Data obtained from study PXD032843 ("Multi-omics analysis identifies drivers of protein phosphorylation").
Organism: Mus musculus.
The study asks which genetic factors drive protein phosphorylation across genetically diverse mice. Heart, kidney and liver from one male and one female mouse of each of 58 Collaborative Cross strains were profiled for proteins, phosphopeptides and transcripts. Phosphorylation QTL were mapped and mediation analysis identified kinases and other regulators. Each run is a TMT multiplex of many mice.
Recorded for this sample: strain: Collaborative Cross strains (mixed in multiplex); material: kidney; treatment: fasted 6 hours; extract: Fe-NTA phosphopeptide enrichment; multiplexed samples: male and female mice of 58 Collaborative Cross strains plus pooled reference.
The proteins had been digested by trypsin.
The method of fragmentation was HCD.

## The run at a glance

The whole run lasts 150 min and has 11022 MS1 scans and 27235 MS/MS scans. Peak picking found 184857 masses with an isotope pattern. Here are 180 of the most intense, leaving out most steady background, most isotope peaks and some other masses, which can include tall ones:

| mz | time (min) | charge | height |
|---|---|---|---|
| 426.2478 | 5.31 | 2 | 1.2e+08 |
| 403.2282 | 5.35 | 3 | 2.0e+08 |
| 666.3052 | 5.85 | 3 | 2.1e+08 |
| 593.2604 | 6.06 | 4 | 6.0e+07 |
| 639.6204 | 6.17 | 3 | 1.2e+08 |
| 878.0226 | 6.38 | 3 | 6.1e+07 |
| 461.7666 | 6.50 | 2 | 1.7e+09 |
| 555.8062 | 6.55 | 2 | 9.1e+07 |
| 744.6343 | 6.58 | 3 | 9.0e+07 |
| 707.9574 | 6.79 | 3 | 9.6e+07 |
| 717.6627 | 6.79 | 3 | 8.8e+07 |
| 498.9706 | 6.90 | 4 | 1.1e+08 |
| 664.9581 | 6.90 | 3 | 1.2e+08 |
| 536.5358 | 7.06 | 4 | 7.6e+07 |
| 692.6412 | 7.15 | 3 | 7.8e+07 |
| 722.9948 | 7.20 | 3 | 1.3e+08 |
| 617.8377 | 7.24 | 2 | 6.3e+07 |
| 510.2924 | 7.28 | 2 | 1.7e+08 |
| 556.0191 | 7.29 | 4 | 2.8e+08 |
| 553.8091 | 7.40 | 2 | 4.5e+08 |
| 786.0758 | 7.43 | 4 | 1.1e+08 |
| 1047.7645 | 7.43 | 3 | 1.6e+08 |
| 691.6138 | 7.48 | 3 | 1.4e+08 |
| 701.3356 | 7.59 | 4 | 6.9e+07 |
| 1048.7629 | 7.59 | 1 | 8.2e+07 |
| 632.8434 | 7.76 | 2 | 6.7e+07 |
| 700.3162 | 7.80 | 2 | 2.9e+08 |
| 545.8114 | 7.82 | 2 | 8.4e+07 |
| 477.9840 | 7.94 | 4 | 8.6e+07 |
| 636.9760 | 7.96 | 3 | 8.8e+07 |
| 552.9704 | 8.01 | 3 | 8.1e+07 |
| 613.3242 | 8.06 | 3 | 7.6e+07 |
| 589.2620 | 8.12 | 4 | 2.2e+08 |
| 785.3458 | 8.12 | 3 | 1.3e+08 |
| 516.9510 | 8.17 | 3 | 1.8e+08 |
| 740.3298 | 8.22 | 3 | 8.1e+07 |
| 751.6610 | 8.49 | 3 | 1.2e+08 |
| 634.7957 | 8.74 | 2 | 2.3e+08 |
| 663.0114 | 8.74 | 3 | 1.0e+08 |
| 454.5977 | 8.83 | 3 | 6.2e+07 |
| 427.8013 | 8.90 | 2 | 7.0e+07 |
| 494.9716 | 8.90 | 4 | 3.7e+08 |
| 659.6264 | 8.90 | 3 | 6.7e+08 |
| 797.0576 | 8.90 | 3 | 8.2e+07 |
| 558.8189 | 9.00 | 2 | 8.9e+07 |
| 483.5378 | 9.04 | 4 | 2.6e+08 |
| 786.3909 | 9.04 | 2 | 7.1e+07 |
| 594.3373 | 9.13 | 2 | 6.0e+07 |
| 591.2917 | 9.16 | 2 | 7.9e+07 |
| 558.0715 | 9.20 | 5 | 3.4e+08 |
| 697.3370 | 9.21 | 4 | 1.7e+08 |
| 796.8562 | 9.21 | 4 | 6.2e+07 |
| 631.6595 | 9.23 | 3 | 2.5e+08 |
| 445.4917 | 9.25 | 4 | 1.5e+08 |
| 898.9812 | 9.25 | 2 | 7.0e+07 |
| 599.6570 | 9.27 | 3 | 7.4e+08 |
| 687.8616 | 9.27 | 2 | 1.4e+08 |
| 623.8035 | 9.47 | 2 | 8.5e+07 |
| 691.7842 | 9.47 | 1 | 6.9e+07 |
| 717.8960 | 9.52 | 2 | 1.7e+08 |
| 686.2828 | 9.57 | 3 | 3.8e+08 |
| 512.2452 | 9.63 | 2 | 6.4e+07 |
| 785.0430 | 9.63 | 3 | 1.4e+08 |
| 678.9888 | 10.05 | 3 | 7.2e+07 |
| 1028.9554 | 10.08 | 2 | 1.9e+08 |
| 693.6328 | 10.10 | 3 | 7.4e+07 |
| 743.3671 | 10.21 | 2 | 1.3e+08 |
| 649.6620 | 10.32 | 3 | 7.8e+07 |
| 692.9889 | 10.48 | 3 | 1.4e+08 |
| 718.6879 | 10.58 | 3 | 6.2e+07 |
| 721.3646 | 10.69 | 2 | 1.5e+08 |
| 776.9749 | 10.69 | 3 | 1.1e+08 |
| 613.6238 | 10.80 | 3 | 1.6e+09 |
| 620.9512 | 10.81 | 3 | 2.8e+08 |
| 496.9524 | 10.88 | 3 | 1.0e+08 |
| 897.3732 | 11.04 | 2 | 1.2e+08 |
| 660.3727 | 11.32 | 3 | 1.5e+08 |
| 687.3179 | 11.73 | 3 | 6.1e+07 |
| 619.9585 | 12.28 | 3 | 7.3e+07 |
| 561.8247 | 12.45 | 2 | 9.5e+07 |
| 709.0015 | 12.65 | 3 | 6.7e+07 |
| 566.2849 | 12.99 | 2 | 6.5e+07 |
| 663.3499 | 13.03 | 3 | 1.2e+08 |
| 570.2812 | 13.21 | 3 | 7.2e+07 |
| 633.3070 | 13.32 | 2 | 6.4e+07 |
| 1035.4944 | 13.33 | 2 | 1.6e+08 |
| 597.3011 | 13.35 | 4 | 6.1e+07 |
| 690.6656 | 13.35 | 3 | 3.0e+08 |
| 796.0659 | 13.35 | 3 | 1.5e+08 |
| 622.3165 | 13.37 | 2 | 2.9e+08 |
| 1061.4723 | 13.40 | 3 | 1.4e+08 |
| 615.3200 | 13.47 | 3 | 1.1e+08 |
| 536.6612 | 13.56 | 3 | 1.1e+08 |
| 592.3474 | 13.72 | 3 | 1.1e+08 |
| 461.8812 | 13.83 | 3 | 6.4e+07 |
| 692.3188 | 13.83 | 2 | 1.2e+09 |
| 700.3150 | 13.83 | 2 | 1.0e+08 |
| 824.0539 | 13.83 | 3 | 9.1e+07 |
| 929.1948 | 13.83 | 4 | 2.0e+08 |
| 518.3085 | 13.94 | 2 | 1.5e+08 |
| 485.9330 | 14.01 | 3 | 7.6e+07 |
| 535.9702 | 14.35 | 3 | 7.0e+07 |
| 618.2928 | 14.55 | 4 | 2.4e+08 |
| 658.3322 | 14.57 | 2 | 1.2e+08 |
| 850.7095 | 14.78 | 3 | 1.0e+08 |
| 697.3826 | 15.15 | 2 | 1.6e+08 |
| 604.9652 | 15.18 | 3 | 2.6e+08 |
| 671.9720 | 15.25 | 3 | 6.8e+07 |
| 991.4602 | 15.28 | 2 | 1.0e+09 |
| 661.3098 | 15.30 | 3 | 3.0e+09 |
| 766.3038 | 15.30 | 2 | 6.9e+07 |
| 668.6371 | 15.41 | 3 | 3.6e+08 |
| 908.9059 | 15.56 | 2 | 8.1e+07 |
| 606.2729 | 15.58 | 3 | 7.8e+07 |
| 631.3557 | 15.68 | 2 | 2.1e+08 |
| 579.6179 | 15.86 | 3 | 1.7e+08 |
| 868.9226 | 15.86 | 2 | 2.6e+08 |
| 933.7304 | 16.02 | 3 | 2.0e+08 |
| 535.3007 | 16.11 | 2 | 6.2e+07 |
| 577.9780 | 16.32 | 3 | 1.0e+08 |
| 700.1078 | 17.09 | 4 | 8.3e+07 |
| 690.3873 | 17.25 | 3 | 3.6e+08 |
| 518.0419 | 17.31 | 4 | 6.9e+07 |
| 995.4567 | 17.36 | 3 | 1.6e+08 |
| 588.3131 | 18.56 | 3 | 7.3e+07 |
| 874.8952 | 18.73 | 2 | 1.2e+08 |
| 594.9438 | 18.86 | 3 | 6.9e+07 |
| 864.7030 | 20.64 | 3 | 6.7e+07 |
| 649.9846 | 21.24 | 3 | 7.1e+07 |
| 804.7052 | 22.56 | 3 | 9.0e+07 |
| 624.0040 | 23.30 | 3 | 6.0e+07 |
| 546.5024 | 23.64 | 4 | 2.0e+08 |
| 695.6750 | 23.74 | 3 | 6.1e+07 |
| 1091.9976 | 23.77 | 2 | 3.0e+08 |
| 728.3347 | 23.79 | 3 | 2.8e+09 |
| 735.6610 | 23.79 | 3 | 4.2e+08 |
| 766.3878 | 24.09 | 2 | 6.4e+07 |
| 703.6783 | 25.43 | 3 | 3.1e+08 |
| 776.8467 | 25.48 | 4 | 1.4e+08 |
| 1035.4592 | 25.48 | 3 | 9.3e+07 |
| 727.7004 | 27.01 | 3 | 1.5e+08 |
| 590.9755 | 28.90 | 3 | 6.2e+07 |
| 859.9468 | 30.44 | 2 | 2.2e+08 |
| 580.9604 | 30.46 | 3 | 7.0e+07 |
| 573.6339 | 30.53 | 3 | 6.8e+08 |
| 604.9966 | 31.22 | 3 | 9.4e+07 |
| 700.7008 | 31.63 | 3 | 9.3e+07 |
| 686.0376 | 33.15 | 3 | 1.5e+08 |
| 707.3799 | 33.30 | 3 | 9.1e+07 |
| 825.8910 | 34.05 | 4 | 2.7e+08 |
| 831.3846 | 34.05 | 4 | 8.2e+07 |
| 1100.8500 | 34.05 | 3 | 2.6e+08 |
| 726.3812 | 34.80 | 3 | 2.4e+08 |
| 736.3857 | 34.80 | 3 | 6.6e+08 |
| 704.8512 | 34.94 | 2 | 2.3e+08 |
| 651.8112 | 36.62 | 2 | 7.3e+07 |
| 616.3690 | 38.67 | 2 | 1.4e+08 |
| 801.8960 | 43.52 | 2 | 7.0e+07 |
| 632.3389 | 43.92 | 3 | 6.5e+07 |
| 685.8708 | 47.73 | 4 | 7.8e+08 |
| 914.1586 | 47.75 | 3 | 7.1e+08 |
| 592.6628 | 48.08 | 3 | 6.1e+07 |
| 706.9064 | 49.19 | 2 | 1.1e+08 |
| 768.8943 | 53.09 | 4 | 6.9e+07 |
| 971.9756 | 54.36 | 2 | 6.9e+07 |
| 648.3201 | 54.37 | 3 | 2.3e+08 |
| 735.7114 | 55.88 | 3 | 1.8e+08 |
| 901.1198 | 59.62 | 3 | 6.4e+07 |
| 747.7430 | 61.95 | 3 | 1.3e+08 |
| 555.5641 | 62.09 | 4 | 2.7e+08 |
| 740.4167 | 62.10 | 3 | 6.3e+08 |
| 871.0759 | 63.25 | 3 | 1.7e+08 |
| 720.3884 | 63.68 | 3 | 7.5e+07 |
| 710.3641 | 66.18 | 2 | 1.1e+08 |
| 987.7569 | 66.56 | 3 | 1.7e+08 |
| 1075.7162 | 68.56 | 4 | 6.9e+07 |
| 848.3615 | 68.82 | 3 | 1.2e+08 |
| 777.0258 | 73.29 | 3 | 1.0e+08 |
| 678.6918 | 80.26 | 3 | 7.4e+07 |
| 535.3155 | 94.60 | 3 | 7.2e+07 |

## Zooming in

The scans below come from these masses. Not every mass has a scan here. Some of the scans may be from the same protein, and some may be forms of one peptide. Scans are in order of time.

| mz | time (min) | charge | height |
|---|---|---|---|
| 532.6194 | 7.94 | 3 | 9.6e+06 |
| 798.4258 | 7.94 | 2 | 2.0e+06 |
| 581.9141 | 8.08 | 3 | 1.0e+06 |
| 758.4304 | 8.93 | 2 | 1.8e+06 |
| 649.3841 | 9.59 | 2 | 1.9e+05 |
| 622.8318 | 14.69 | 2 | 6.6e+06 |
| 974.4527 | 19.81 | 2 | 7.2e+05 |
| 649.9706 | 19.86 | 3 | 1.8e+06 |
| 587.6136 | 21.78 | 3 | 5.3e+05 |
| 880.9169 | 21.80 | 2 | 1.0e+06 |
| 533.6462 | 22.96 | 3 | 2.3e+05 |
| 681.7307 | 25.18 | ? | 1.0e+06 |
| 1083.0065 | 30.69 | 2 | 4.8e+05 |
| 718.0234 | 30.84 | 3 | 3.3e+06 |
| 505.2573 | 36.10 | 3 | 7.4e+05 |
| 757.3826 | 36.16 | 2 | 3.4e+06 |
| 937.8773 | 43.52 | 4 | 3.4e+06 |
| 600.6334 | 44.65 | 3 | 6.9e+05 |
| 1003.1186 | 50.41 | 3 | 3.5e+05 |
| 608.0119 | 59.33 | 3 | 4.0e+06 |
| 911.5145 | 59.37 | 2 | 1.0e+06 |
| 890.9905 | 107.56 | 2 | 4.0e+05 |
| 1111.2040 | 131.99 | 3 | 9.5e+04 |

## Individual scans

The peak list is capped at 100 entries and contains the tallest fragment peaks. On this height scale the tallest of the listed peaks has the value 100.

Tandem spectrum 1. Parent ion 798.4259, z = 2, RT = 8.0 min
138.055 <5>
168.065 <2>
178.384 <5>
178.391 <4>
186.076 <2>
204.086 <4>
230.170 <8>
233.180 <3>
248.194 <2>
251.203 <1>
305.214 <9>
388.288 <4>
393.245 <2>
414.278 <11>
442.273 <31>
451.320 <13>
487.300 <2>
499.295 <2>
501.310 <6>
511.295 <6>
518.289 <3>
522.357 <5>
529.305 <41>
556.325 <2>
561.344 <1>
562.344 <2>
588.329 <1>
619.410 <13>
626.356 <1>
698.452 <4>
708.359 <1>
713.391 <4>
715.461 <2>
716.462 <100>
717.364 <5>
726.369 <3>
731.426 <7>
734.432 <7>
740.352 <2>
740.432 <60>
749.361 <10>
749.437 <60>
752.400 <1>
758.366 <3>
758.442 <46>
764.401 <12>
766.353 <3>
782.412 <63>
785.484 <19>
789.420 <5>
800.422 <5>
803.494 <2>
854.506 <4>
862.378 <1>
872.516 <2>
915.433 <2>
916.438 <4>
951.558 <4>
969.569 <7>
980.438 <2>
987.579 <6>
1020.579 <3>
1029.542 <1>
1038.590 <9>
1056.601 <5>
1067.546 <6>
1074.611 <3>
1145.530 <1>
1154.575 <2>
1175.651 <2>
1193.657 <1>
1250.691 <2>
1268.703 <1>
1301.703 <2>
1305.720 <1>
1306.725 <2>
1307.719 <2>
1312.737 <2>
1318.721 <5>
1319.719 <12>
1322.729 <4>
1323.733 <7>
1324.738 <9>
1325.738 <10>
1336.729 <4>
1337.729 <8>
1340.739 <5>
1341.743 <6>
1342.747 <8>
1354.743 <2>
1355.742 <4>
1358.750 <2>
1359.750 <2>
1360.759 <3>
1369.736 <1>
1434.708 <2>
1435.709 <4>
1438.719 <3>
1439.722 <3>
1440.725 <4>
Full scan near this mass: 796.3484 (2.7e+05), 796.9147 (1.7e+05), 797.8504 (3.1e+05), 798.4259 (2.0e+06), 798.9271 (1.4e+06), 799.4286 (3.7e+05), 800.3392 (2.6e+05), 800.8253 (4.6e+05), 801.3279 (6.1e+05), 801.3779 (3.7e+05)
Assignments: 451.320 -> y1+ +K(tmtpro), 522.357 -> y2+ +A, 619.410 -> y3+ +P, 716.462 -> y4+ +P, 1067.546 -> y7+ +PSS(ph), 1154.575 -> y8+ +S, 442.273 -> b1+ +(tmtpro)-H, 529.305 -> b2+ +S, 626.356 -> b3+ +P, 713.391 -> b4+ +S, 1145.530 -> b8+, 698.452 -> y4-H2O+, 785.484 -> y5-H3PO4+, 393.245 -> y5-H3PO4++, 872.516 -> y6-H3PO4+, 969.569 -> y7-H3PO4+, 1056.601 -> y8-H3PO4+, 511.295 -> b2-H2O+, 782.412 -> b5-H3PO4+, 862.378 -> b5-H2O+, 414.278 -> a1+, 501.310 -> a2+, 749.437 -> p-H3PO4++, 789.420 -> p-H2O++, 305.214 -> whole tag
Possible sequences:
#1 (tmtpro)-HSPSS(ph)PPAK(tmtpro) (near certain)
Protein: Cingulin-like protein 1 (Cgnl1, Q6AW69)

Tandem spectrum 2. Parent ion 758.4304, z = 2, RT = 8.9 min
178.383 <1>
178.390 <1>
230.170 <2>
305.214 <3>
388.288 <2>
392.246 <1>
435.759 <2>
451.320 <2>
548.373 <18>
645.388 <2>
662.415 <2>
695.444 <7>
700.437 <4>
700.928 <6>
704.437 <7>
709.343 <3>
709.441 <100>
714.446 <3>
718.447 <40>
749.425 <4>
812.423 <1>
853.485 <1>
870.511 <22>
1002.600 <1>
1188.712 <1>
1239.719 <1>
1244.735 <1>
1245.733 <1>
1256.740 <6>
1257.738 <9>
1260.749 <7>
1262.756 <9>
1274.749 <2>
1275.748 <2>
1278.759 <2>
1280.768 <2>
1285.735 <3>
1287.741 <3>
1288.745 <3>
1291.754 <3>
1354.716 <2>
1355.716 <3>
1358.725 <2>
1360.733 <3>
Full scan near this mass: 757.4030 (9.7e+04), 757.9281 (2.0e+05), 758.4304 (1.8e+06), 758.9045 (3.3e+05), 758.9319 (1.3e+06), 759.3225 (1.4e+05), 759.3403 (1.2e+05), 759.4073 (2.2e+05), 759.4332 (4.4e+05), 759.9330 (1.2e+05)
Assignments: 451.320 -> y1+ +K(tmtpro), 548.373 -> y2+ +P, 812.423 -> y4+ +PS(ph), 392.246 -> b1+ +(tmtpro)-S, 704.437 -> b4+ +VGR, 714.446 -> y4-H3PO4+, 870.511 -> b6-H3PO4+, 435.759 -> b6-H3PO4++, 709.441 -> p-H3PO4++, 749.425 -> p-H2O++, 305.214 -> whole tag
Possible sequences:
#1 (tmtpro)-SVGRPS(ph)PK(tmtpro) (near certain)
Protein: USP6 N-terminal-like protein (Usp6nl, Q80XC3)

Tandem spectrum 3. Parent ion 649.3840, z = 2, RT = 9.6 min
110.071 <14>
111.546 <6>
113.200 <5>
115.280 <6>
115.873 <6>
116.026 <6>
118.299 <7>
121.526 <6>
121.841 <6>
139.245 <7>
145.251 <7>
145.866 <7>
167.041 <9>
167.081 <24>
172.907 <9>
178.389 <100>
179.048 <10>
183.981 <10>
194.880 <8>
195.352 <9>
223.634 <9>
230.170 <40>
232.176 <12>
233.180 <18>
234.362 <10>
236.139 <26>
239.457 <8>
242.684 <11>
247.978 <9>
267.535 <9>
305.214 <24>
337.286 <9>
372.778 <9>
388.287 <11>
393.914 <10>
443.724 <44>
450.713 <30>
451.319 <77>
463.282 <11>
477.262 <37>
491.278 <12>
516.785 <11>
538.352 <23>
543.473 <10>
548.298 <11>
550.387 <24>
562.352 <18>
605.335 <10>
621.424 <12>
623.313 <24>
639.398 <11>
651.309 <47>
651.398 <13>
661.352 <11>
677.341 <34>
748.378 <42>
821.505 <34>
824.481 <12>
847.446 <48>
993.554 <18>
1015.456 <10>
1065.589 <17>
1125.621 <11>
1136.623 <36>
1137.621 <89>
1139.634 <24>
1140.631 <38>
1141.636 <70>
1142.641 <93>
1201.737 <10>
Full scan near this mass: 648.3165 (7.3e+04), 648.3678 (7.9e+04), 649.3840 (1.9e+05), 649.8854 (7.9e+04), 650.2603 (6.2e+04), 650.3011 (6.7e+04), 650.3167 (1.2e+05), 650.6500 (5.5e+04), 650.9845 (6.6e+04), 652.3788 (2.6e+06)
Assignments: 451.319 -> y1+ +K(tmtpro), 550.387 -> y2+ +V, 621.424 -> y3+ +A, 821.505 -> y5+ +AE, 477.262 -> b2+ +(tmtpro)-GD, 548.298 -> b3+ +A, 677.341 -> b4+ +E, 748.378 -> b5+ +A, 847.446 -> b6+ +V, 305.214 -> whole tag
Possible sequences:
#1 (tmtpro)-GDAEAVK(tmtpro) (likely)
Protein: Legumain (Lgmn, O89017), if the peptide is right

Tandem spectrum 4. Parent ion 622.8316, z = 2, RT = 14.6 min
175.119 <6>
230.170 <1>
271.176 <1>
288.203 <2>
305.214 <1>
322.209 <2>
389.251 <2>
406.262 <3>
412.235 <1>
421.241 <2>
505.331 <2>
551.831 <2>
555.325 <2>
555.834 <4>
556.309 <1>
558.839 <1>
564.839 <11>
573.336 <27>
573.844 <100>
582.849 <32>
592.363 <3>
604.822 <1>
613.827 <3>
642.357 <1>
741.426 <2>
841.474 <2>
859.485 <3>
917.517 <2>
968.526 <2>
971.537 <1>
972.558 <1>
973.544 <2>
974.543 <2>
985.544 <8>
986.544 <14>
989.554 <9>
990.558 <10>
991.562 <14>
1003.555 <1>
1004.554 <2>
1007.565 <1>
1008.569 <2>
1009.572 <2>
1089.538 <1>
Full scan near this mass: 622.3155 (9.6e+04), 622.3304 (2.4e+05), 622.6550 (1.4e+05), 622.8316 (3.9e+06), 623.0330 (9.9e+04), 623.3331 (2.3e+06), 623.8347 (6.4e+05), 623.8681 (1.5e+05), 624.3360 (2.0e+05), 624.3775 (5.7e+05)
Assignments: 175.119 -> y1+ +R, 288.203 -> y2+ +I, 389.251 -> y3+ +T, 573.336 -> y5+ +PS, 406.262 -> b1+ +(tmtpro)-T, 505.331 -> b2+ +V, 271.176 -> y2-NH3+, 555.325 -> y5-H2O+, 556.309 -> y5-NH3+, 642.357 -> y6-H3PO4+, 741.426 -> y7-H3PO4+, 859.485 -> b6-H3PO4+, 573.844 -> p-H3PO4++, 613.827 -> p-H2O++, 305.214 -> whole tag
Possible sequences:
#1 (tmtpro)-TVS(ph)PSTIR (very likely)
Protein: Deubiquitinating protein VCPIP1 (Vcpip1, Q8CDG3)

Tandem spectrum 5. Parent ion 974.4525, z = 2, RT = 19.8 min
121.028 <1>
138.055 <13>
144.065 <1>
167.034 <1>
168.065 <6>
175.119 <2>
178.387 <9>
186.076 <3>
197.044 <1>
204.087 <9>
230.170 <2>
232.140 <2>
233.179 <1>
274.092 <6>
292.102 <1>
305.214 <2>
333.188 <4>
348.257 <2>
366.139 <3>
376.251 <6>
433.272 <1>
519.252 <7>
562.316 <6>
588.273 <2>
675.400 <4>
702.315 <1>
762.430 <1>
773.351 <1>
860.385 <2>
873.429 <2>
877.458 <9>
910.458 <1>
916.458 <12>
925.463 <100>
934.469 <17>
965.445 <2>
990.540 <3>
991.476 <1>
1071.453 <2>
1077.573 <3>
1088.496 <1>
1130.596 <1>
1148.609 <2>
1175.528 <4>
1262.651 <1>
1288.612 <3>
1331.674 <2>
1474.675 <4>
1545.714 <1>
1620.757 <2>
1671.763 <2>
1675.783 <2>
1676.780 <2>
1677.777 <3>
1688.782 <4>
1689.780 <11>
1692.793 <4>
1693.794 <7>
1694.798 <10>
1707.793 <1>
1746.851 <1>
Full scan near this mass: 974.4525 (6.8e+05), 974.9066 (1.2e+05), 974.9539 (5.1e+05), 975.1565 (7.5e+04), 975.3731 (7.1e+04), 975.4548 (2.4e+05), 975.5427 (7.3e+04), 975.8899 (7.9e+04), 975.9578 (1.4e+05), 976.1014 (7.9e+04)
Assignments: 175.119 -> y1+ +R, 232.140 -> y2+ +G, 333.188 -> y3+ +T, 519.252 -> y5+ +GE, 1071.453 -> y10+, 376.251 -> b1+ +(tmtpro)-A, 433.272 -> b2+ +G, 562.316 -> b3+ +E, 675.400 -> b4+ +I, 762.430 -> b5+ +S, 877.458 -> b6+ +D, 990.540 -> b7+ +L, 1077.573 -> b8+ +S, 1148.609 -> b9+ +A, 1262.651 -> b10+ +N, 588.273 -> y6-H3PO4+, 702.315 -> y7-H3PO4+, 773.351 -> y8-H3PO4+, 860.385 -> y9-H3PO4+, 1088.496 -> y11-H3PO4+, 1175.528 -> y12-H3PO4+, 1288.612 -> y13-H3PO4+, 1474.675 -> y15-H3PO4+, 1130.596 -> b9-H2O+, 1331.674 -> b11-H3PO4+, 348.257 -> a1+, 925.463 -> p-H3PO4++, 965.445 -> p-H2O++, 305.214 -> whole tag
Possible sequences:
#1 (tmtpro)-AGEISDLSANS(ph)GETGR (near certain)
Protein: a variant or close relative of Sodium/potassium-transporting ATPase subunit gamma (Fxyd2, Q04646)

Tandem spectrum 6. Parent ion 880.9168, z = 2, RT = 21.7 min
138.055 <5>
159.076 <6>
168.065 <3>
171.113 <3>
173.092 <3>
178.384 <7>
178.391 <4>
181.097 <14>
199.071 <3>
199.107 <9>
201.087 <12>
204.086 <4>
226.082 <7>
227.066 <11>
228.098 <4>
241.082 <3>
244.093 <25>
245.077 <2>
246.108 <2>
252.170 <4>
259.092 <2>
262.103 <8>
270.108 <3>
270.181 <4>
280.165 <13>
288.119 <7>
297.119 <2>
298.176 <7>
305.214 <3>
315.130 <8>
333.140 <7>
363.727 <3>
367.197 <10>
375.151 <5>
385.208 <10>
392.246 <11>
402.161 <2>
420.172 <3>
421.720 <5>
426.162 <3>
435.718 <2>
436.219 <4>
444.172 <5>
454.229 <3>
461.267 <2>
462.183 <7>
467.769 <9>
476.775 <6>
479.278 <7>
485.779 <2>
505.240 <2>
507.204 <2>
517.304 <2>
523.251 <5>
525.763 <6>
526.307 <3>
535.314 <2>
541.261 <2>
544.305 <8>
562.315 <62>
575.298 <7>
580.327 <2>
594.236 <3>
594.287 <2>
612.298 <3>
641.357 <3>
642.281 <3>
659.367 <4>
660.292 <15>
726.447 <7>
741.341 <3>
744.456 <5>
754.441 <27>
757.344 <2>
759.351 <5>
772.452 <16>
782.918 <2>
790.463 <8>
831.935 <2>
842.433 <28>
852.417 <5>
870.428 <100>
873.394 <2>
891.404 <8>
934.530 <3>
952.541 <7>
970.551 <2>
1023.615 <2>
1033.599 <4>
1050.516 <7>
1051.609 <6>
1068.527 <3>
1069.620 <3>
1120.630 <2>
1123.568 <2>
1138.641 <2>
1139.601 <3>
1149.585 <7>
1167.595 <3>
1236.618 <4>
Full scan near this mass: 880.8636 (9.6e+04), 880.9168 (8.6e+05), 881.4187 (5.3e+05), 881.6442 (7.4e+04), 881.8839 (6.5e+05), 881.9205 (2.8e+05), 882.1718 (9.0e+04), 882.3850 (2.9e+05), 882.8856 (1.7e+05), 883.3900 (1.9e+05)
Assignments: 262.103 -> y2+ +EN, 333.140 -> y3+ +A, 420.172 -> y4+ +S, 507.204 -> y5+ +S, 594.236 -> y6+ +S, 891.404 -> y9+ +PTV, 392.246 -> b1+ +(tmtpro)-S, 479.278 -> b2+ +S, 660.292 -> b3+ +T(ph), 757.344 -> b4+ +P, 870.428 -> b5+ +L, 1068.527 -> b7+ +PT, 1167.595 -> b8+ +V, 244.093 -> y2-H2O+, 245.077 -> y2-NH3+, 315.130 -> y3-H2O+, 402.161 -> y4-H2O+, 873.394 -> y9-H2O+, 461.267 -> b2-H2O+, 562.315 -> b3-H3PO4+, 642.281 -> b3-H2O+, 659.367 -> b4-H3PO4+, 772.452 -> b5-H3PO4+, 852.417 -> b5-H2O+, 970.551 -> b7-H3PO4+, 1050.516 -> b7-H2O+, 1069.620 -> b8-H3PO4+, 1149.585 -> b8-H2O+, 1236.618 -> b9-H2O+, 842.433 -> a5+, 1139.601 -> a8+, 831.935 -> p-H3PO4++, 159.076 -> int SA, 171.113 -> int PT-CO, 173.092 -> int AE-CO, 181.097 -> int PT-H2O, 199.107 -> int PT, 201.087 -> int AE, 228.098 -> int SSA-H2O, 246.108 -> int SSA, 270.108 -> int SAE-H2O, 280.165 -> int PTV-H2O, 288.119 -> int SAE, 298.176 -> int PTV, 375.151 -> int SSAE, 385.208 -> int PTVS, 305.214 -> whole tag
Possible sequences:
#1 (tmtpro)-SST(ph)PLPTVSSSAEN (very likely)
#2 (tmtpro)-SS(ph)TPLPTVSSSAEN (long shot)
The peaks do not settle the modification site.
Protein: Lamina-associated polypeptide 2, isoforms alpha/zeta (Tmpo, Q61033)

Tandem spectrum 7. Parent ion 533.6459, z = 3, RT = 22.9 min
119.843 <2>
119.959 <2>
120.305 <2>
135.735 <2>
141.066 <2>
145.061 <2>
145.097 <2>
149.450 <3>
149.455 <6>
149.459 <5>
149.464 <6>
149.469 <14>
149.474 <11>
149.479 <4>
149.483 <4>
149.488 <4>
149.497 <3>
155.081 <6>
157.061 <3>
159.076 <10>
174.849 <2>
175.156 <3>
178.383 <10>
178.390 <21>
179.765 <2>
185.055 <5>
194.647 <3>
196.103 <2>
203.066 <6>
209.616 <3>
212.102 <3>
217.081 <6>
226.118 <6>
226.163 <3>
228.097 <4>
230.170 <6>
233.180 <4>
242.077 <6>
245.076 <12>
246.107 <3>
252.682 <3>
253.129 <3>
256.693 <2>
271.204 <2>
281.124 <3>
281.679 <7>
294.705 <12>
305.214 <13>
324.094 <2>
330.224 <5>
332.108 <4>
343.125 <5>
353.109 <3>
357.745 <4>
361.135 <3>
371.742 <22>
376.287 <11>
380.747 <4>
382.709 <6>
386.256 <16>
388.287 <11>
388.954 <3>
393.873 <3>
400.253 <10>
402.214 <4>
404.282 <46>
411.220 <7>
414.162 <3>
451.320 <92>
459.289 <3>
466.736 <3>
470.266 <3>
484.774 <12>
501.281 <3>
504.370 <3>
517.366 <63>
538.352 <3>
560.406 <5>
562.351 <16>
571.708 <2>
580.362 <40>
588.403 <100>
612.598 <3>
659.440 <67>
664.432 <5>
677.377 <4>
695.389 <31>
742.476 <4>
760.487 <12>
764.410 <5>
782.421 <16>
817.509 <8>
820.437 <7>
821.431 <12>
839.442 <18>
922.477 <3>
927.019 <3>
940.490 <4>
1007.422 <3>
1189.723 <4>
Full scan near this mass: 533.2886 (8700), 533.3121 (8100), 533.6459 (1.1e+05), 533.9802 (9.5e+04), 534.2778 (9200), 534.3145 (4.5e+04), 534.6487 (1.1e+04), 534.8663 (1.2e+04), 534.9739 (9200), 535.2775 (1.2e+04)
Assignments: 451.320 -> y1+ +K(tmtpro), 226.163 -> y1++, 580.362 -> y2+ +E, 695.389 -> y3+ +D, 782.421 -> y4+ +S, 839.442 -> y5+ +G, 940.490 -> y6+ +T, 404.282 -> b1+ +(tmtpro)-V, 517.366 -> b2+ +I, 588.403 -> b3+ +A, 659.440 -> b4+ +A, 760.487 -> b5+ +T, 817.509 -> b6+ +G, 562.351 -> y2-H2O+, 281.679 -> y2-H2O++, 677.377 -> y3-H2O+, 764.410 -> y4-H2O+, 382.709 -> y4-H2O++, 821.431 -> y5-H2O+, 411.220 -> y5-H2O++, 922.477 -> y6-H2O+, 742.476 -> b5-H2O+, 376.287 -> a1+, 560.406 -> a3+, 141.066 -> int TG-H2O, 145.061 -> int GS, 159.076 -> int TG, 185.055 -> int SD-H2O, 203.066 -> int SD, 217.081 -> int DE-CO, 228.097 -> int TGS-H2O, 245.076 -> int DE, 246.107 -> int TGS, 332.108 -> int SDE, 361.135 -> int TGSD, 305.214 -> whole tag
Possible sequences:
#1 (tmtpro)-VIAATGSDEK(tmtpro) (near certain)
Protein: Quinone oxidoreductase-like protein 2 (Cryzl2, Q3UNZ8)

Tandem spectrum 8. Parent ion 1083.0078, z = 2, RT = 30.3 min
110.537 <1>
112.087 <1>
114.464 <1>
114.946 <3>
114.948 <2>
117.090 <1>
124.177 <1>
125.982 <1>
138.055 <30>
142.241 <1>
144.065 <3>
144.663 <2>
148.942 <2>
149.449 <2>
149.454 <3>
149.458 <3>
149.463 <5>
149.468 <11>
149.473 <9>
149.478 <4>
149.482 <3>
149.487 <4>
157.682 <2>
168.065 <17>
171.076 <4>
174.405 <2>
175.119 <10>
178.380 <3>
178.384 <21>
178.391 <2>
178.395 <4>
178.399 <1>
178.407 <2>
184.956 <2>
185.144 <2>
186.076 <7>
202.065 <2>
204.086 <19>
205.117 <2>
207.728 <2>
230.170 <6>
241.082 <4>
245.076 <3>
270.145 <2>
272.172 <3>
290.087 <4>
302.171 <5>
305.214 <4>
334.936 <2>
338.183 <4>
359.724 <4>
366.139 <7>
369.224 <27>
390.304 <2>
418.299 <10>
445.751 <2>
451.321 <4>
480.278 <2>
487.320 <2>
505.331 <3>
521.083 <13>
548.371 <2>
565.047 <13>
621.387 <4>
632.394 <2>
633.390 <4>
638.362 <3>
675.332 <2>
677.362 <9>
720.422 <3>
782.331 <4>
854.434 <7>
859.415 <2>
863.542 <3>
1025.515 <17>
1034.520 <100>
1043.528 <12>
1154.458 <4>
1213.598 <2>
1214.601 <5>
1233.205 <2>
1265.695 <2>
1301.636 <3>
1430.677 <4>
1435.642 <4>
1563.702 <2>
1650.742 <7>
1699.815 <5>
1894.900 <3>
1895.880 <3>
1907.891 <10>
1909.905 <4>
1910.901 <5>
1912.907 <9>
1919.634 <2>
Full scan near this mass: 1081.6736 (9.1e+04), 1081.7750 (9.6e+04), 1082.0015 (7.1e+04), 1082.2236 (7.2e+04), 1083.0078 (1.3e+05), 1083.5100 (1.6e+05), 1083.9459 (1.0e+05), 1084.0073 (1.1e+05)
Assignments: 175.119 -> y1+ +R, 272.172 -> y2+ +P, 369.224 -> y3+ +P, 418.299 -> b1+ +(tmtpro)-L, 505.331 -> b2+ +S, 633.390 -> b3+ +Q, 720.422 -> b4+ +S, 1213.598 -> b8+, 638.362 -> y6-H3PO4+, 854.434 -> y8-H3PO4+, 487.320 -> b2-H2O+, 390.304 -> a1+, 112.087 -> imm(R-NH3), 305.214 -> whole tag
Possible sequences:
#1 (tmtpro)-LSQSSYQDSESLS(ph)PPR (likely)
#2 (tmtpro)-LSQSSYQDSES(ph)LSPPR (long shot)
The peaks do not settle the modification site.
Protein: Lamina-associated polypeptide 2, isoforms alpha/zeta (Tmpo, Q61033)

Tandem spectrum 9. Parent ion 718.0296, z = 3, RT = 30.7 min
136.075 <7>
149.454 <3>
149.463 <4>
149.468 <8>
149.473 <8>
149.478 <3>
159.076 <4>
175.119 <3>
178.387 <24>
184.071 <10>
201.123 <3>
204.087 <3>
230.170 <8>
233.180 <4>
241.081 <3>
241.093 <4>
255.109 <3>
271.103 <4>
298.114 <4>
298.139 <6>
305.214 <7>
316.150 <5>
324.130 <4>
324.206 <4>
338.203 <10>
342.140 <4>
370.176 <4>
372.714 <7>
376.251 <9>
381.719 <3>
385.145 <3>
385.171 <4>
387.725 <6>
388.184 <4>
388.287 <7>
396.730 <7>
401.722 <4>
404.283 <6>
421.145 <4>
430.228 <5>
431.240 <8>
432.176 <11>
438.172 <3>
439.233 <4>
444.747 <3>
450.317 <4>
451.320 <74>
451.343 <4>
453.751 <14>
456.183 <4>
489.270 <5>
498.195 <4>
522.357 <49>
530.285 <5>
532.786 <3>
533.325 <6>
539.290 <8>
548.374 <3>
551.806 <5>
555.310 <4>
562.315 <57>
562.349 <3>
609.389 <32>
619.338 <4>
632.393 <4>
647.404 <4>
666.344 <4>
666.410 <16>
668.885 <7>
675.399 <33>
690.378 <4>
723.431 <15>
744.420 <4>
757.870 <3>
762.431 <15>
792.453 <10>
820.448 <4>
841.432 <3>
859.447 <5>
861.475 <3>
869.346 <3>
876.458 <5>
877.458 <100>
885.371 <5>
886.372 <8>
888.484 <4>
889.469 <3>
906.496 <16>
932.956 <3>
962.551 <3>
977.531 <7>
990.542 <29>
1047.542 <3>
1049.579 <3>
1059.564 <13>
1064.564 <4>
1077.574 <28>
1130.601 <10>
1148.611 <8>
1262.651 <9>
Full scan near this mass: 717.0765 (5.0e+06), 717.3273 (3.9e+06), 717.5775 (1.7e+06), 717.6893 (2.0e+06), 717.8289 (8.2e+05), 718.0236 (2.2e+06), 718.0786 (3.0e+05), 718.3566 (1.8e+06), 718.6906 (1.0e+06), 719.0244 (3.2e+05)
Assignments: 451.320 -> y1+ +K(tmtpro), 522.357 -> y2+ +A, 609.389 -> y3+ +S, 666.410 -> y4+ +G, 723.431 -> y5+ +G, 376.251 -> b1+ +(tmtpro)-A, 562.315 -> b3+ +GE, 675.399 -> b4+ +I, 762.431 -> b5+ +S, 877.458 -> b6+ +D, 990.542 -> b7+ +L, 1077.574 -> b8+ +S, 1148.611 -> b9+ +A, 1262.651 -> b10+ +N, 792.453 -> y6-H3PO4+, 396.730 -> y6-H3PO4++, 906.496 -> y7-H3PO4+, 453.751 -> y7-H3PO4++, 977.531 -> y8-H3PO4+, 489.270 -> y8-H3PO4++, 1064.564 -> y9-H3PO4+, 532.786 -> y9-H3PO4++, 744.420 -> b5-H2O+, 859.447 -> b6-H2O+, 1059.564 -> b8-H2O+, 1130.601 -> b9-H2O+, 647.404 -> a4+, 962.551 -> a7+, 1049.579 -> a8+, 159.076 -> int SA, 201.123 -> int IS, 298.139 -> int ISD-H2O, 316.150 -> int ISD, 305.214 -> whole tag
Possible sequences:
#1 (tmtpro)-AGEISDLSANS(ph)GGSAK(tmtpro) (near certain)
Protein: Sodium/potassium-transporting ATPase subunit gamma (Fxyd2, Q04646)

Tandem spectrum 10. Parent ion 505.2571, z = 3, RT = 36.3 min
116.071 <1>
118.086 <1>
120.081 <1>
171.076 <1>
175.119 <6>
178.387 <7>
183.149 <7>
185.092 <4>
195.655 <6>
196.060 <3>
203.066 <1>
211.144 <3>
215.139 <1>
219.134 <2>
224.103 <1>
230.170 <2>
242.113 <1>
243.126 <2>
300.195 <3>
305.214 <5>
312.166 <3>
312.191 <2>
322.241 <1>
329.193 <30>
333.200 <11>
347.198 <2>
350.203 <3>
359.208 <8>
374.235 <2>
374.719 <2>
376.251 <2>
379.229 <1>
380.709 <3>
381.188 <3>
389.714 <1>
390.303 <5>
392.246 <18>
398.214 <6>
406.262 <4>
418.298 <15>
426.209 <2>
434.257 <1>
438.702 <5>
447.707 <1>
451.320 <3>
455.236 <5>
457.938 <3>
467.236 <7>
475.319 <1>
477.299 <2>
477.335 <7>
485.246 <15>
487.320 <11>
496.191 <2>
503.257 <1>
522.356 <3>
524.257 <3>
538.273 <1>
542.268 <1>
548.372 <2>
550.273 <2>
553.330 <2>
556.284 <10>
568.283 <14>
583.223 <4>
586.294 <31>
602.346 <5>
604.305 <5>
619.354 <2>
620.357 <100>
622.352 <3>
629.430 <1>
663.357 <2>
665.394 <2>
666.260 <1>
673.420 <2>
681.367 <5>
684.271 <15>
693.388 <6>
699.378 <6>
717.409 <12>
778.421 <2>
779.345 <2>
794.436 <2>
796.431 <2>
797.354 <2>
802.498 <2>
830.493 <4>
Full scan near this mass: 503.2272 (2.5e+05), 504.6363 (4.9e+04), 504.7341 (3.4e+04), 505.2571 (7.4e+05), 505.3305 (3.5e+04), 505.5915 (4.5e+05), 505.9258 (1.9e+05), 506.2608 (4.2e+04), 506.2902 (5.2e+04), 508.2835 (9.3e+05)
Assignments: 175.119 -> y1+ +R, 329.193 -> y3+ +PG, 496.191 -> y4+ +S(ph), 583.223 -> y5+ +S, 684.271 -> y6+ +T, 797.354 -> y7+ +L, 447.707 -> y8++ +P, 418.298 -> b1+ +(tmtpro)-I, 620.357 -> b3+ +SD, 717.409 -> b4+ +P, 830.493 -> b5+ +L, 312.166 -> y3-NH3+, 398.214 -> y4-H3PO4+, 485.246 -> y5-H3PO4+, 243.126 -> y5-H3PO4++, 586.294 -> y6-H3PO4+, 666.260 -> y6-H2O+, 779.345 -> y7-H2O+, 796.431 -> y8-H3PO4+, 438.702 -> y8-H2O++, 487.320 -> b2-H2O+, 602.346 -> b3-H2O+, 390.303 -> a1+, 477.335 -> a2+, 802.498 -> a5+, 183.149 -> int PL-CO, 203.066 -> int SD, 211.144 -> int PL, 215.139 -> int LT, 312.191 -> int PLT, 305.214 -> whole tag
Possible sequences:
#1 (tmtpro)-ISDPLTSS(ph)PGR (near certain)
Protein: DNA replication licensing factor MCM2 (Mcm2, P97310)

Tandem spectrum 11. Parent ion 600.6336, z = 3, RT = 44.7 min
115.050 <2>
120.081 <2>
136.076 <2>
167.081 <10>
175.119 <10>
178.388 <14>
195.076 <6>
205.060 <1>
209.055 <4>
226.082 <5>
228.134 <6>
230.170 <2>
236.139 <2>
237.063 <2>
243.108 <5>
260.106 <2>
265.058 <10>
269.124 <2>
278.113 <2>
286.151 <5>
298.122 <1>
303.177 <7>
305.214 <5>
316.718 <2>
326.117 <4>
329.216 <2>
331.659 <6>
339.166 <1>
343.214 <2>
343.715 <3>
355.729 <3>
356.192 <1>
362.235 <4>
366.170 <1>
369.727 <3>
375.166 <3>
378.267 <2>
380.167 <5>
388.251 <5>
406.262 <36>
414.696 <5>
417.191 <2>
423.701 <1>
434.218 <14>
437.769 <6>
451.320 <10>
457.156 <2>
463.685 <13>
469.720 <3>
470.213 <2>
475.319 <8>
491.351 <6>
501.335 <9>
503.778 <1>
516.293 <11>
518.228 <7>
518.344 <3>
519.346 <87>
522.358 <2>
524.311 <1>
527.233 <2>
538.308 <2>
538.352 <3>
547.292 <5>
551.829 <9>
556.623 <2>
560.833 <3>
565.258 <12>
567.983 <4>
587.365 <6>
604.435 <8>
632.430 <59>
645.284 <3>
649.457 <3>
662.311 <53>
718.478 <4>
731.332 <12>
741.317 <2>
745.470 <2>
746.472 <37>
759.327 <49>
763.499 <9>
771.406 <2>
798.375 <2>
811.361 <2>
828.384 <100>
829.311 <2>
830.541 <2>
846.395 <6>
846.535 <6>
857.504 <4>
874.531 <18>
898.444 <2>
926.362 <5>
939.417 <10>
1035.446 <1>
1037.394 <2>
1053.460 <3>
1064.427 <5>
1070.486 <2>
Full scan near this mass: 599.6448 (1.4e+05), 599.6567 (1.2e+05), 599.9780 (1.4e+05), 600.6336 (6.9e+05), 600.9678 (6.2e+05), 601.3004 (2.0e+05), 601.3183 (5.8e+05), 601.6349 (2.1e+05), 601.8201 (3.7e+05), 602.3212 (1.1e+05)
Assignments: 175.119 -> y1+ +R, 303.177 -> y2+ +Q, 434.218 -> y3+ +M, 565.258 -> y4+ +M, 662.311 -> y5+ +P, 331.659 -> y5++, 829.311 -> y6+ +S(ph), 926.362 -> y7+ +P, 463.685 -> y7++, 406.262 -> b1+ +(tmtpro)-T, 519.346 -> b2+ +L, 632.430 -> b3+ +L, 746.472 -> b4+ +N, 874.531 -> b5+ +Q, 286.151 -> y2-NH3+, 417.191 -> y3-NH3+, 645.284 -> y5-NH3+, 731.332 -> y6-H3PO4+, 366.170 -> y6-H3PO4++, 828.384 -> y7-H3PO4+, 414.696 -> y7-H3PO4++, 1037.394 -> y8-NH3+, 1070.486 -> y9-H3PO4+, 501.335 -> b2-H2O+, 857.504 -> b5-NH3+, 378.267 -> a1+, 491.351 -> a2+, 604.435 -> a3+, 718.478 -> a4+, 846.535 -> a5+, 228.134 -> int LN, 237.063 -> int PS(ph)-CO, 243.108 -> int NQ, 260.106 -> int MQ, 265.058 -> int PS(ph), 356.192 -> int LNQ, 305.214 -> whole tag
Possible sequences:
#1 (tmtpro)-TLLNQPS(ph)PMMQR (near certain)
Protein: Afadin (Afdn, Q9QZQ1)

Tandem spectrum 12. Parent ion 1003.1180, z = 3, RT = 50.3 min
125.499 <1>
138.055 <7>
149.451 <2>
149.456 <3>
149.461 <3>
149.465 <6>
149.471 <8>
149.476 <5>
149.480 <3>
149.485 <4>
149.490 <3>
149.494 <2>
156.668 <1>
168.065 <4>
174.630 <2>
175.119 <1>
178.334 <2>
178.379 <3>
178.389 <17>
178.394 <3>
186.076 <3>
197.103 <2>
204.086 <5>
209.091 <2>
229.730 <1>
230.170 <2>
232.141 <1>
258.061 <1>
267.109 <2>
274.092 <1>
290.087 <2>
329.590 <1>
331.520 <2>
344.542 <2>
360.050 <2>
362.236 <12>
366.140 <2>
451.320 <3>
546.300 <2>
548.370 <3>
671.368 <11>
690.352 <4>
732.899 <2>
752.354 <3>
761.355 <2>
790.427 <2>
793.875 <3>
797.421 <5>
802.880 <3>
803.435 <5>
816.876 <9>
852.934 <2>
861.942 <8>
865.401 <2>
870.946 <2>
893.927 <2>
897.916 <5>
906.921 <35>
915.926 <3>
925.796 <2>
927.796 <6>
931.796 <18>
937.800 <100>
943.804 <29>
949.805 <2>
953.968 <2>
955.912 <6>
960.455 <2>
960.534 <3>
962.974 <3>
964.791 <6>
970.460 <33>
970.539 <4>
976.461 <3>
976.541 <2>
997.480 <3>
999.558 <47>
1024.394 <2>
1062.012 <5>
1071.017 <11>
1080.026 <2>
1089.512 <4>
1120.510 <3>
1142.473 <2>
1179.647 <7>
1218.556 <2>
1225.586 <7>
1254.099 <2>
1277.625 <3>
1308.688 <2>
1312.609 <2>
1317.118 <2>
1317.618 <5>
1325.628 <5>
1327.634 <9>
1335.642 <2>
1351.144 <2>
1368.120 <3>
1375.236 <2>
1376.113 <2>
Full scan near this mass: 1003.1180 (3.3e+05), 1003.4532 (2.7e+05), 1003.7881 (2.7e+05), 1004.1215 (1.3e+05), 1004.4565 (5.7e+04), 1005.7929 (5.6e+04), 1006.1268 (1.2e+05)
Assignments: 175.119 -> y1+ +R, 232.141 -> y2+ +G, 546.300 -> y6+, 690.352 -> y8+ +GS, 803.435 -> y9+ +L, 999.558 -> y11+ +PV, 1277.625 -> y13+ +PT(ph), 362.236 -> b1+ +(tmtpro)-G, 671.368 -> b4+ +PPD, 1179.647 -> y13-H3PO4+, 1308.688 -> y14-H3PO4+, 732.899 -> y15-H3PO4++, 797.421 -> y16-H3PO4++, 861.942 -> y17-H3PO4++, 962.974 -> y19-H3PO4++, 1089.512 -> b8-H3PO4+, 1218.556 -> b9-H3PO4+, 752.354 -> b11-H3PO4++, 816.876 -> b12-H3PO4++, 865.401 -> b13-H3PO4++, 955.912 -> b14-H3PO4++, 1368.120 -> b24-H3PO4++, 970.460 -> p-H3PO4+++
Possible sequences:
#1 (tmtpro)-GPPDFS(ph)SDEEREPT(ph)PVLGSGASVGR (very likely)
#2 (tmtpro)-GPPDFSS(ph)DEEREPT(ph)PVLGSGASVGR (long shot)
The peaks do not settle the modification site.
Protein: Lamina-associated polypeptide 2, isoforms alpha/zeta (Tmpo, Q61033)

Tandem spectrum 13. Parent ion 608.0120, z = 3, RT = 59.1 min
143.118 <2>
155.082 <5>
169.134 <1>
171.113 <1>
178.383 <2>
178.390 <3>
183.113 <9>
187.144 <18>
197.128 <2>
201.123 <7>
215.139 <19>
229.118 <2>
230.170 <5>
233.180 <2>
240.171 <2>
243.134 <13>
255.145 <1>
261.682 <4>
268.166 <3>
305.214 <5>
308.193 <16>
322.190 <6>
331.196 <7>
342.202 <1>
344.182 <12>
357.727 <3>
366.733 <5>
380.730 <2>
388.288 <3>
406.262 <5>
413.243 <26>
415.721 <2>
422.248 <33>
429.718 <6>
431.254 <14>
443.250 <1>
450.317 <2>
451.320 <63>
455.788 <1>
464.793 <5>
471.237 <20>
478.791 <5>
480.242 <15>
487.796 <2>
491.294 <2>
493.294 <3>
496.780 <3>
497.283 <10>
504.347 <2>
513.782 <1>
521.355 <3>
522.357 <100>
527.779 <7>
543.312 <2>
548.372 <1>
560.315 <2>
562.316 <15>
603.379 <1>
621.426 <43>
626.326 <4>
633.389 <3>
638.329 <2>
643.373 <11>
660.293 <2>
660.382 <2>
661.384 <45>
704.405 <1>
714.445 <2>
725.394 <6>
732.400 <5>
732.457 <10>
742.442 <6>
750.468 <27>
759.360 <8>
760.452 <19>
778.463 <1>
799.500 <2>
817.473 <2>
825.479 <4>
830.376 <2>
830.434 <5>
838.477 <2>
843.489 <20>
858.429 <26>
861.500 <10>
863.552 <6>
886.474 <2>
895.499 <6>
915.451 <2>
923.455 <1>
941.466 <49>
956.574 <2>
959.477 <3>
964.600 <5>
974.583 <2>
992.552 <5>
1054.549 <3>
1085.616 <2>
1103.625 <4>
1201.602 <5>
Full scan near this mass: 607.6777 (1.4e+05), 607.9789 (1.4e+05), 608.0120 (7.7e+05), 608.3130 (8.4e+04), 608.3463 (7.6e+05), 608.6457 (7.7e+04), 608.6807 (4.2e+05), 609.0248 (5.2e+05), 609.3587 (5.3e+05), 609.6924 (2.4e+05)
Assignments: 451.320 -> y1+ +K(tmtpro), 522.357 -> y2+ +A, 261.682 -> y2++, 621.426 -> y3+ +V, 750.468 -> y4+ +E, 863.552 -> y5+ +L, 964.600 -> y6+ +T, 406.262 -> b1+ +(tmtpro)-T, 493.294 -> b2+ +S, 660.293 -> b3+ +S(ph), 759.360 -> b4+ +V, 858.429 -> b5+ +V, 959.477 -> b6+ +T, 1201.602 -> b8+ +LE, 504.347 -> y2-H2O+, 732.457 -> y4-H2O+, 366.733 -> y4-H2O++, 562.316 -> b3-H3PO4+, 661.384 -> b4-H3PO4+, 760.452 -> b5-H3PO4+, 861.500 -> b6-H3PO4+, 941.466 -> b6-H2O+, 974.583 -> b7-H3PO4+, 1054.549 -> b7-H2O+, 1103.625 -> b8-H3PO4+, 830.434 -> a5+, 143.118 -> int VA-CO, 171.113 -> int VA, 183.113 -> int VT-H2O, 187.144 -> int TL-CO, 197.128 -> int TL-H2O, 201.123 -> int VT, 215.139 -> int TL, 229.118 -> int EV, 243.134 -> int LE, 342.202 -> int LEV, 344.182 -> int TLE, 413.243 -> int LEVA, 443.250 -> int VTLE, 305.214 -> whole tag
Possible sequences:
#1 (tmtpro)-TSS(ph)VVTLEVAK(tmtpro) (very likely)
#2 (tmtpro)-TS(ph)SVVTLEVAK(tmtpro) (long shot)
The peaks do not settle the modification site.
Protein: Afadin (Afdn, Q9QZQ1)

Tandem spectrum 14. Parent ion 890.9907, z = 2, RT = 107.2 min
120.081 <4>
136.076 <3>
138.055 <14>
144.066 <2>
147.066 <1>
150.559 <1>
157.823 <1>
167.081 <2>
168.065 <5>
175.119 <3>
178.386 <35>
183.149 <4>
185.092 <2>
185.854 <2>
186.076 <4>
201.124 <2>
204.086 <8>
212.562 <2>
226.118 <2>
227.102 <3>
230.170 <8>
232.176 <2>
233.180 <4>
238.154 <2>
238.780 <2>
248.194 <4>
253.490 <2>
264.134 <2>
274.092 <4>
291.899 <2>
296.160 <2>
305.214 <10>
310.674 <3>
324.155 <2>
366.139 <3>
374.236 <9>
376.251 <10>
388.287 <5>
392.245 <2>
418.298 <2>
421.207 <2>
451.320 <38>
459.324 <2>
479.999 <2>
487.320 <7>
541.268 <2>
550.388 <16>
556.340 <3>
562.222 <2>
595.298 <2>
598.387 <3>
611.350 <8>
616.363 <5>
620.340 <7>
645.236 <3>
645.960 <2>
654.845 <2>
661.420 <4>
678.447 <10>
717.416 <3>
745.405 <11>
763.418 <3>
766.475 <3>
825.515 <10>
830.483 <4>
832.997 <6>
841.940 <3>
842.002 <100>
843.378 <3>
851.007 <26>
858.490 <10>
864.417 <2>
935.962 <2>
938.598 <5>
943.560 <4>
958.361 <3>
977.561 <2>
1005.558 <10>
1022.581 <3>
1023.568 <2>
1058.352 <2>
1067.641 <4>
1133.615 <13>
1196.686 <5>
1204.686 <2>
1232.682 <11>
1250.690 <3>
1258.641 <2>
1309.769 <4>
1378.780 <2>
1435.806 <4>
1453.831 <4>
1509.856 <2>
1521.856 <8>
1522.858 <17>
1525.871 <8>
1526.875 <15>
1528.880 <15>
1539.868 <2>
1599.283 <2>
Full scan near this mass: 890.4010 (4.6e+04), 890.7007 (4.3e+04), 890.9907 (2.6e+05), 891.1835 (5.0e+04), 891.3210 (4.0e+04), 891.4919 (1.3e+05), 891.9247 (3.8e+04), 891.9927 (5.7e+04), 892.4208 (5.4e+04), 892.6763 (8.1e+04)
Assignments: 451.320 -> y1+ +K(tmtpro), 550.388 -> y2+ +V, 678.447 -> y3+ +Q, 825.515 -> y4+ +F, 938.598 -> y5+ +L, 1067.641 -> y6+ +E, 1196.686 -> y7+ +E, 1309.769 -> y8+ +L, 843.378 -> b4+, 661.420 -> y3-NH3+, 487.320 -> b2-H3PO4+, 616.363 -> b3-H3PO4+, 745.405 -> b4-H3PO4+, 858.490 -> b5-H3PO4+, 1005.558 -> b6-H3PO4+, 1133.615 -> b7-H3PO4+, 1232.682 -> b8-H3PO4+, 842.002 -> p-H3PO4++, 120.081 -> imm(F), 305.214 -> whole tag
Possible sequences:
#1 (tmtpro)-S(ph)LEELFQVK(tmtpro) (near certain)
Protein: Cingulin-like protein 1 (Cgnl1, Q6AW69)

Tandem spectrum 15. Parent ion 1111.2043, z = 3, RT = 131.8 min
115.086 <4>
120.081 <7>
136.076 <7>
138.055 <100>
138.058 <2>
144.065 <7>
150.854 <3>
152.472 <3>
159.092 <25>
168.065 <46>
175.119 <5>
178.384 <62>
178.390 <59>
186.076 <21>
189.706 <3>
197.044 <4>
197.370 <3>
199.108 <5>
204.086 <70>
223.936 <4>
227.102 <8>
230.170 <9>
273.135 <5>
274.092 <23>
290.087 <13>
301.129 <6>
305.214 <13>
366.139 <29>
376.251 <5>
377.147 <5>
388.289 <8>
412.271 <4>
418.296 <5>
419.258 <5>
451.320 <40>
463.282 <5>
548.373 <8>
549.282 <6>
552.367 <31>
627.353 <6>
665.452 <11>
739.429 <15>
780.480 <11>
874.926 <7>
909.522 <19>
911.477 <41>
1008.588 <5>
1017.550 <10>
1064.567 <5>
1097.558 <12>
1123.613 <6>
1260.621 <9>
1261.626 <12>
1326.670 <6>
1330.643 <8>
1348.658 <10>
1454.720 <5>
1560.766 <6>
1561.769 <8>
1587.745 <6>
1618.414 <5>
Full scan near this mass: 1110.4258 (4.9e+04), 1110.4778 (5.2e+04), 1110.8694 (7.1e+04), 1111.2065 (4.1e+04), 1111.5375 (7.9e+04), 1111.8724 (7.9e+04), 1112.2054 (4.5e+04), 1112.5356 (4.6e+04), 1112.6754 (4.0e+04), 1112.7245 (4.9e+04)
Assignments: 451.320 -> y1+ +K(tmtpro), 552.367 -> y2+ +T, 665.452 -> y3+ +L, 780.480 -> y4+ +D, 909.522 -> y5+ +E, 1008.588 -> y6+ +V, 1123.613 -> y7+ +D, 1454.720 -> y10+ +EDS, 463.282 -> b2+ +(tmtpro)-GT, 739.429 -> b4+ +YL, 911.477 -> b6+ +GD, 1097.558 -> b7+ +W, 1260.621 -> b8+ +Y, 1560.766 -> b11+ +SVN, 136.076 -> imm(Y), 159.092 -> imm(W), 305.214 -> whole tag, 1261.626 -> b8+ isotope, 1561.769 -> b11+ isotope
Possible sequences:
#1 (tmtpro)-GTYLGDWYSVNWMEDSDVEDLTK(tmtpro) (near certain)
Protein: Legumain (Lgmn, O89017)

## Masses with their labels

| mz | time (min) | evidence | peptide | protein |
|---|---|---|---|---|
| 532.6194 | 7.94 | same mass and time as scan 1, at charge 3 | (tmtpro)-HSPSS(ph)PPAK(tmtpro) | Cgnl1 |
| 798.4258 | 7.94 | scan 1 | (tmtpro)-HSPSS(ph)PPAK(tmtpro) | Cgnl1 |
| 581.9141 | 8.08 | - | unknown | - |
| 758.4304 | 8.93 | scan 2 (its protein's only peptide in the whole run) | (tmtpro)-SVGRPS(ph)PK(tmtpro) | Usp6nl (rests on one peptide) |
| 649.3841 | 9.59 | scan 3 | (tmtpro)-GDAEAVK(tmtpro) (uncertain) | Lgmn, if the peptide is right |
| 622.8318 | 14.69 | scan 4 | (tmtpro)-TVS(ph)PSTIR | Vcpip1 |
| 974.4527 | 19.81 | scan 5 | (tmtpro)-AGEISDLSANS(ph)GETGR | a variant or close relative of Fxyd2 |
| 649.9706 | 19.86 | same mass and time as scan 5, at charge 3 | (tmtpro)-AGEISDLSANS(ph)GETGR | a variant or close relative of Fxyd2 |
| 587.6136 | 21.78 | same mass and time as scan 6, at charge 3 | (tmtpro)-SST(ph)PLPTVSSSAEN (site uncertain) | Tmpo |
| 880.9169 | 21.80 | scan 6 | (tmtpro)-SST(ph)PLPTVSSSAEN (site uncertain) | Tmpo |
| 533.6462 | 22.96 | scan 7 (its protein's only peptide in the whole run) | (tmtpro)-VIAATGSDEK(tmtpro) | Cryzl2 (rests on one peptide) |
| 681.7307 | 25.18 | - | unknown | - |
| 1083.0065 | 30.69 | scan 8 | (tmtpro)-LSQSSYQDSESLS(ph)PPR (site uncertain) | Tmpo |
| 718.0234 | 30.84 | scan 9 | (tmtpro)-AGEISDLSANS(ph)GGSAK(tmtpro) | Fxyd2 |
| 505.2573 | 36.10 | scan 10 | (tmtpro)-ISDPLTSS(ph)PGR | Mcm2 |
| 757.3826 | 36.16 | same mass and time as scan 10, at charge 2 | (tmtpro)-ISDPLTSS(ph)PGR | Mcm2 |
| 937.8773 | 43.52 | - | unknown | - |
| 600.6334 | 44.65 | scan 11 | (tmtpro)-TLLNQPS(ph)PMMQR | Afdn |
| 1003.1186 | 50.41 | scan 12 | (tmtpro)-GPPDFS(ph)SDEEREPT(ph)PVLGSGASVGR (site uncertain) | Tmpo |
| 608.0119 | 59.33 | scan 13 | (tmtpro)-TSS(ph)VVTLEVAK(tmtpro) (site uncertain) | Afdn |
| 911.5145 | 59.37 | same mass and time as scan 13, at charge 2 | (tmtpro)-TSS(ph)VVTLEVAK(tmtpro) (site uncertain) | Afdn |
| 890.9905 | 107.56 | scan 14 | (tmtpro)-S(ph)LEELFQVK(tmtpro) | Cgnl1 |
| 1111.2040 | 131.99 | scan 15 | (tmtpro)-GTYLGDWYSVNWMEDSDVEDLTK(tmtpro) | Lgmn |

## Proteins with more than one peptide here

- Scans 1 and 14: 2 peptides of Cingulin-like protein 1 (Cgnl1, Q6AW69). These scans cover residues 439-447 and 678-686 of its 1297 residues.
- Scans 5 and 9: 2 peptides of Sodium/potassium-transporting ATPase subunit gamma (Fxyd2, Q04646) or of its close relatives.
- Scans 6, 8 and 12: 3 peptides of Lamina-associated polypeptide 2, isoforms alpha/zeta (Tmpo, Q61033). These scans cover residues 61-85, 157-170 and 410-425 of its 693 residues.
- Scans 11 and 13: 2 peptides of Afadin (Afdn, Q9QZQ1). These scans cover residues 1081-1091 and 1101-1112 of its 1820 residues.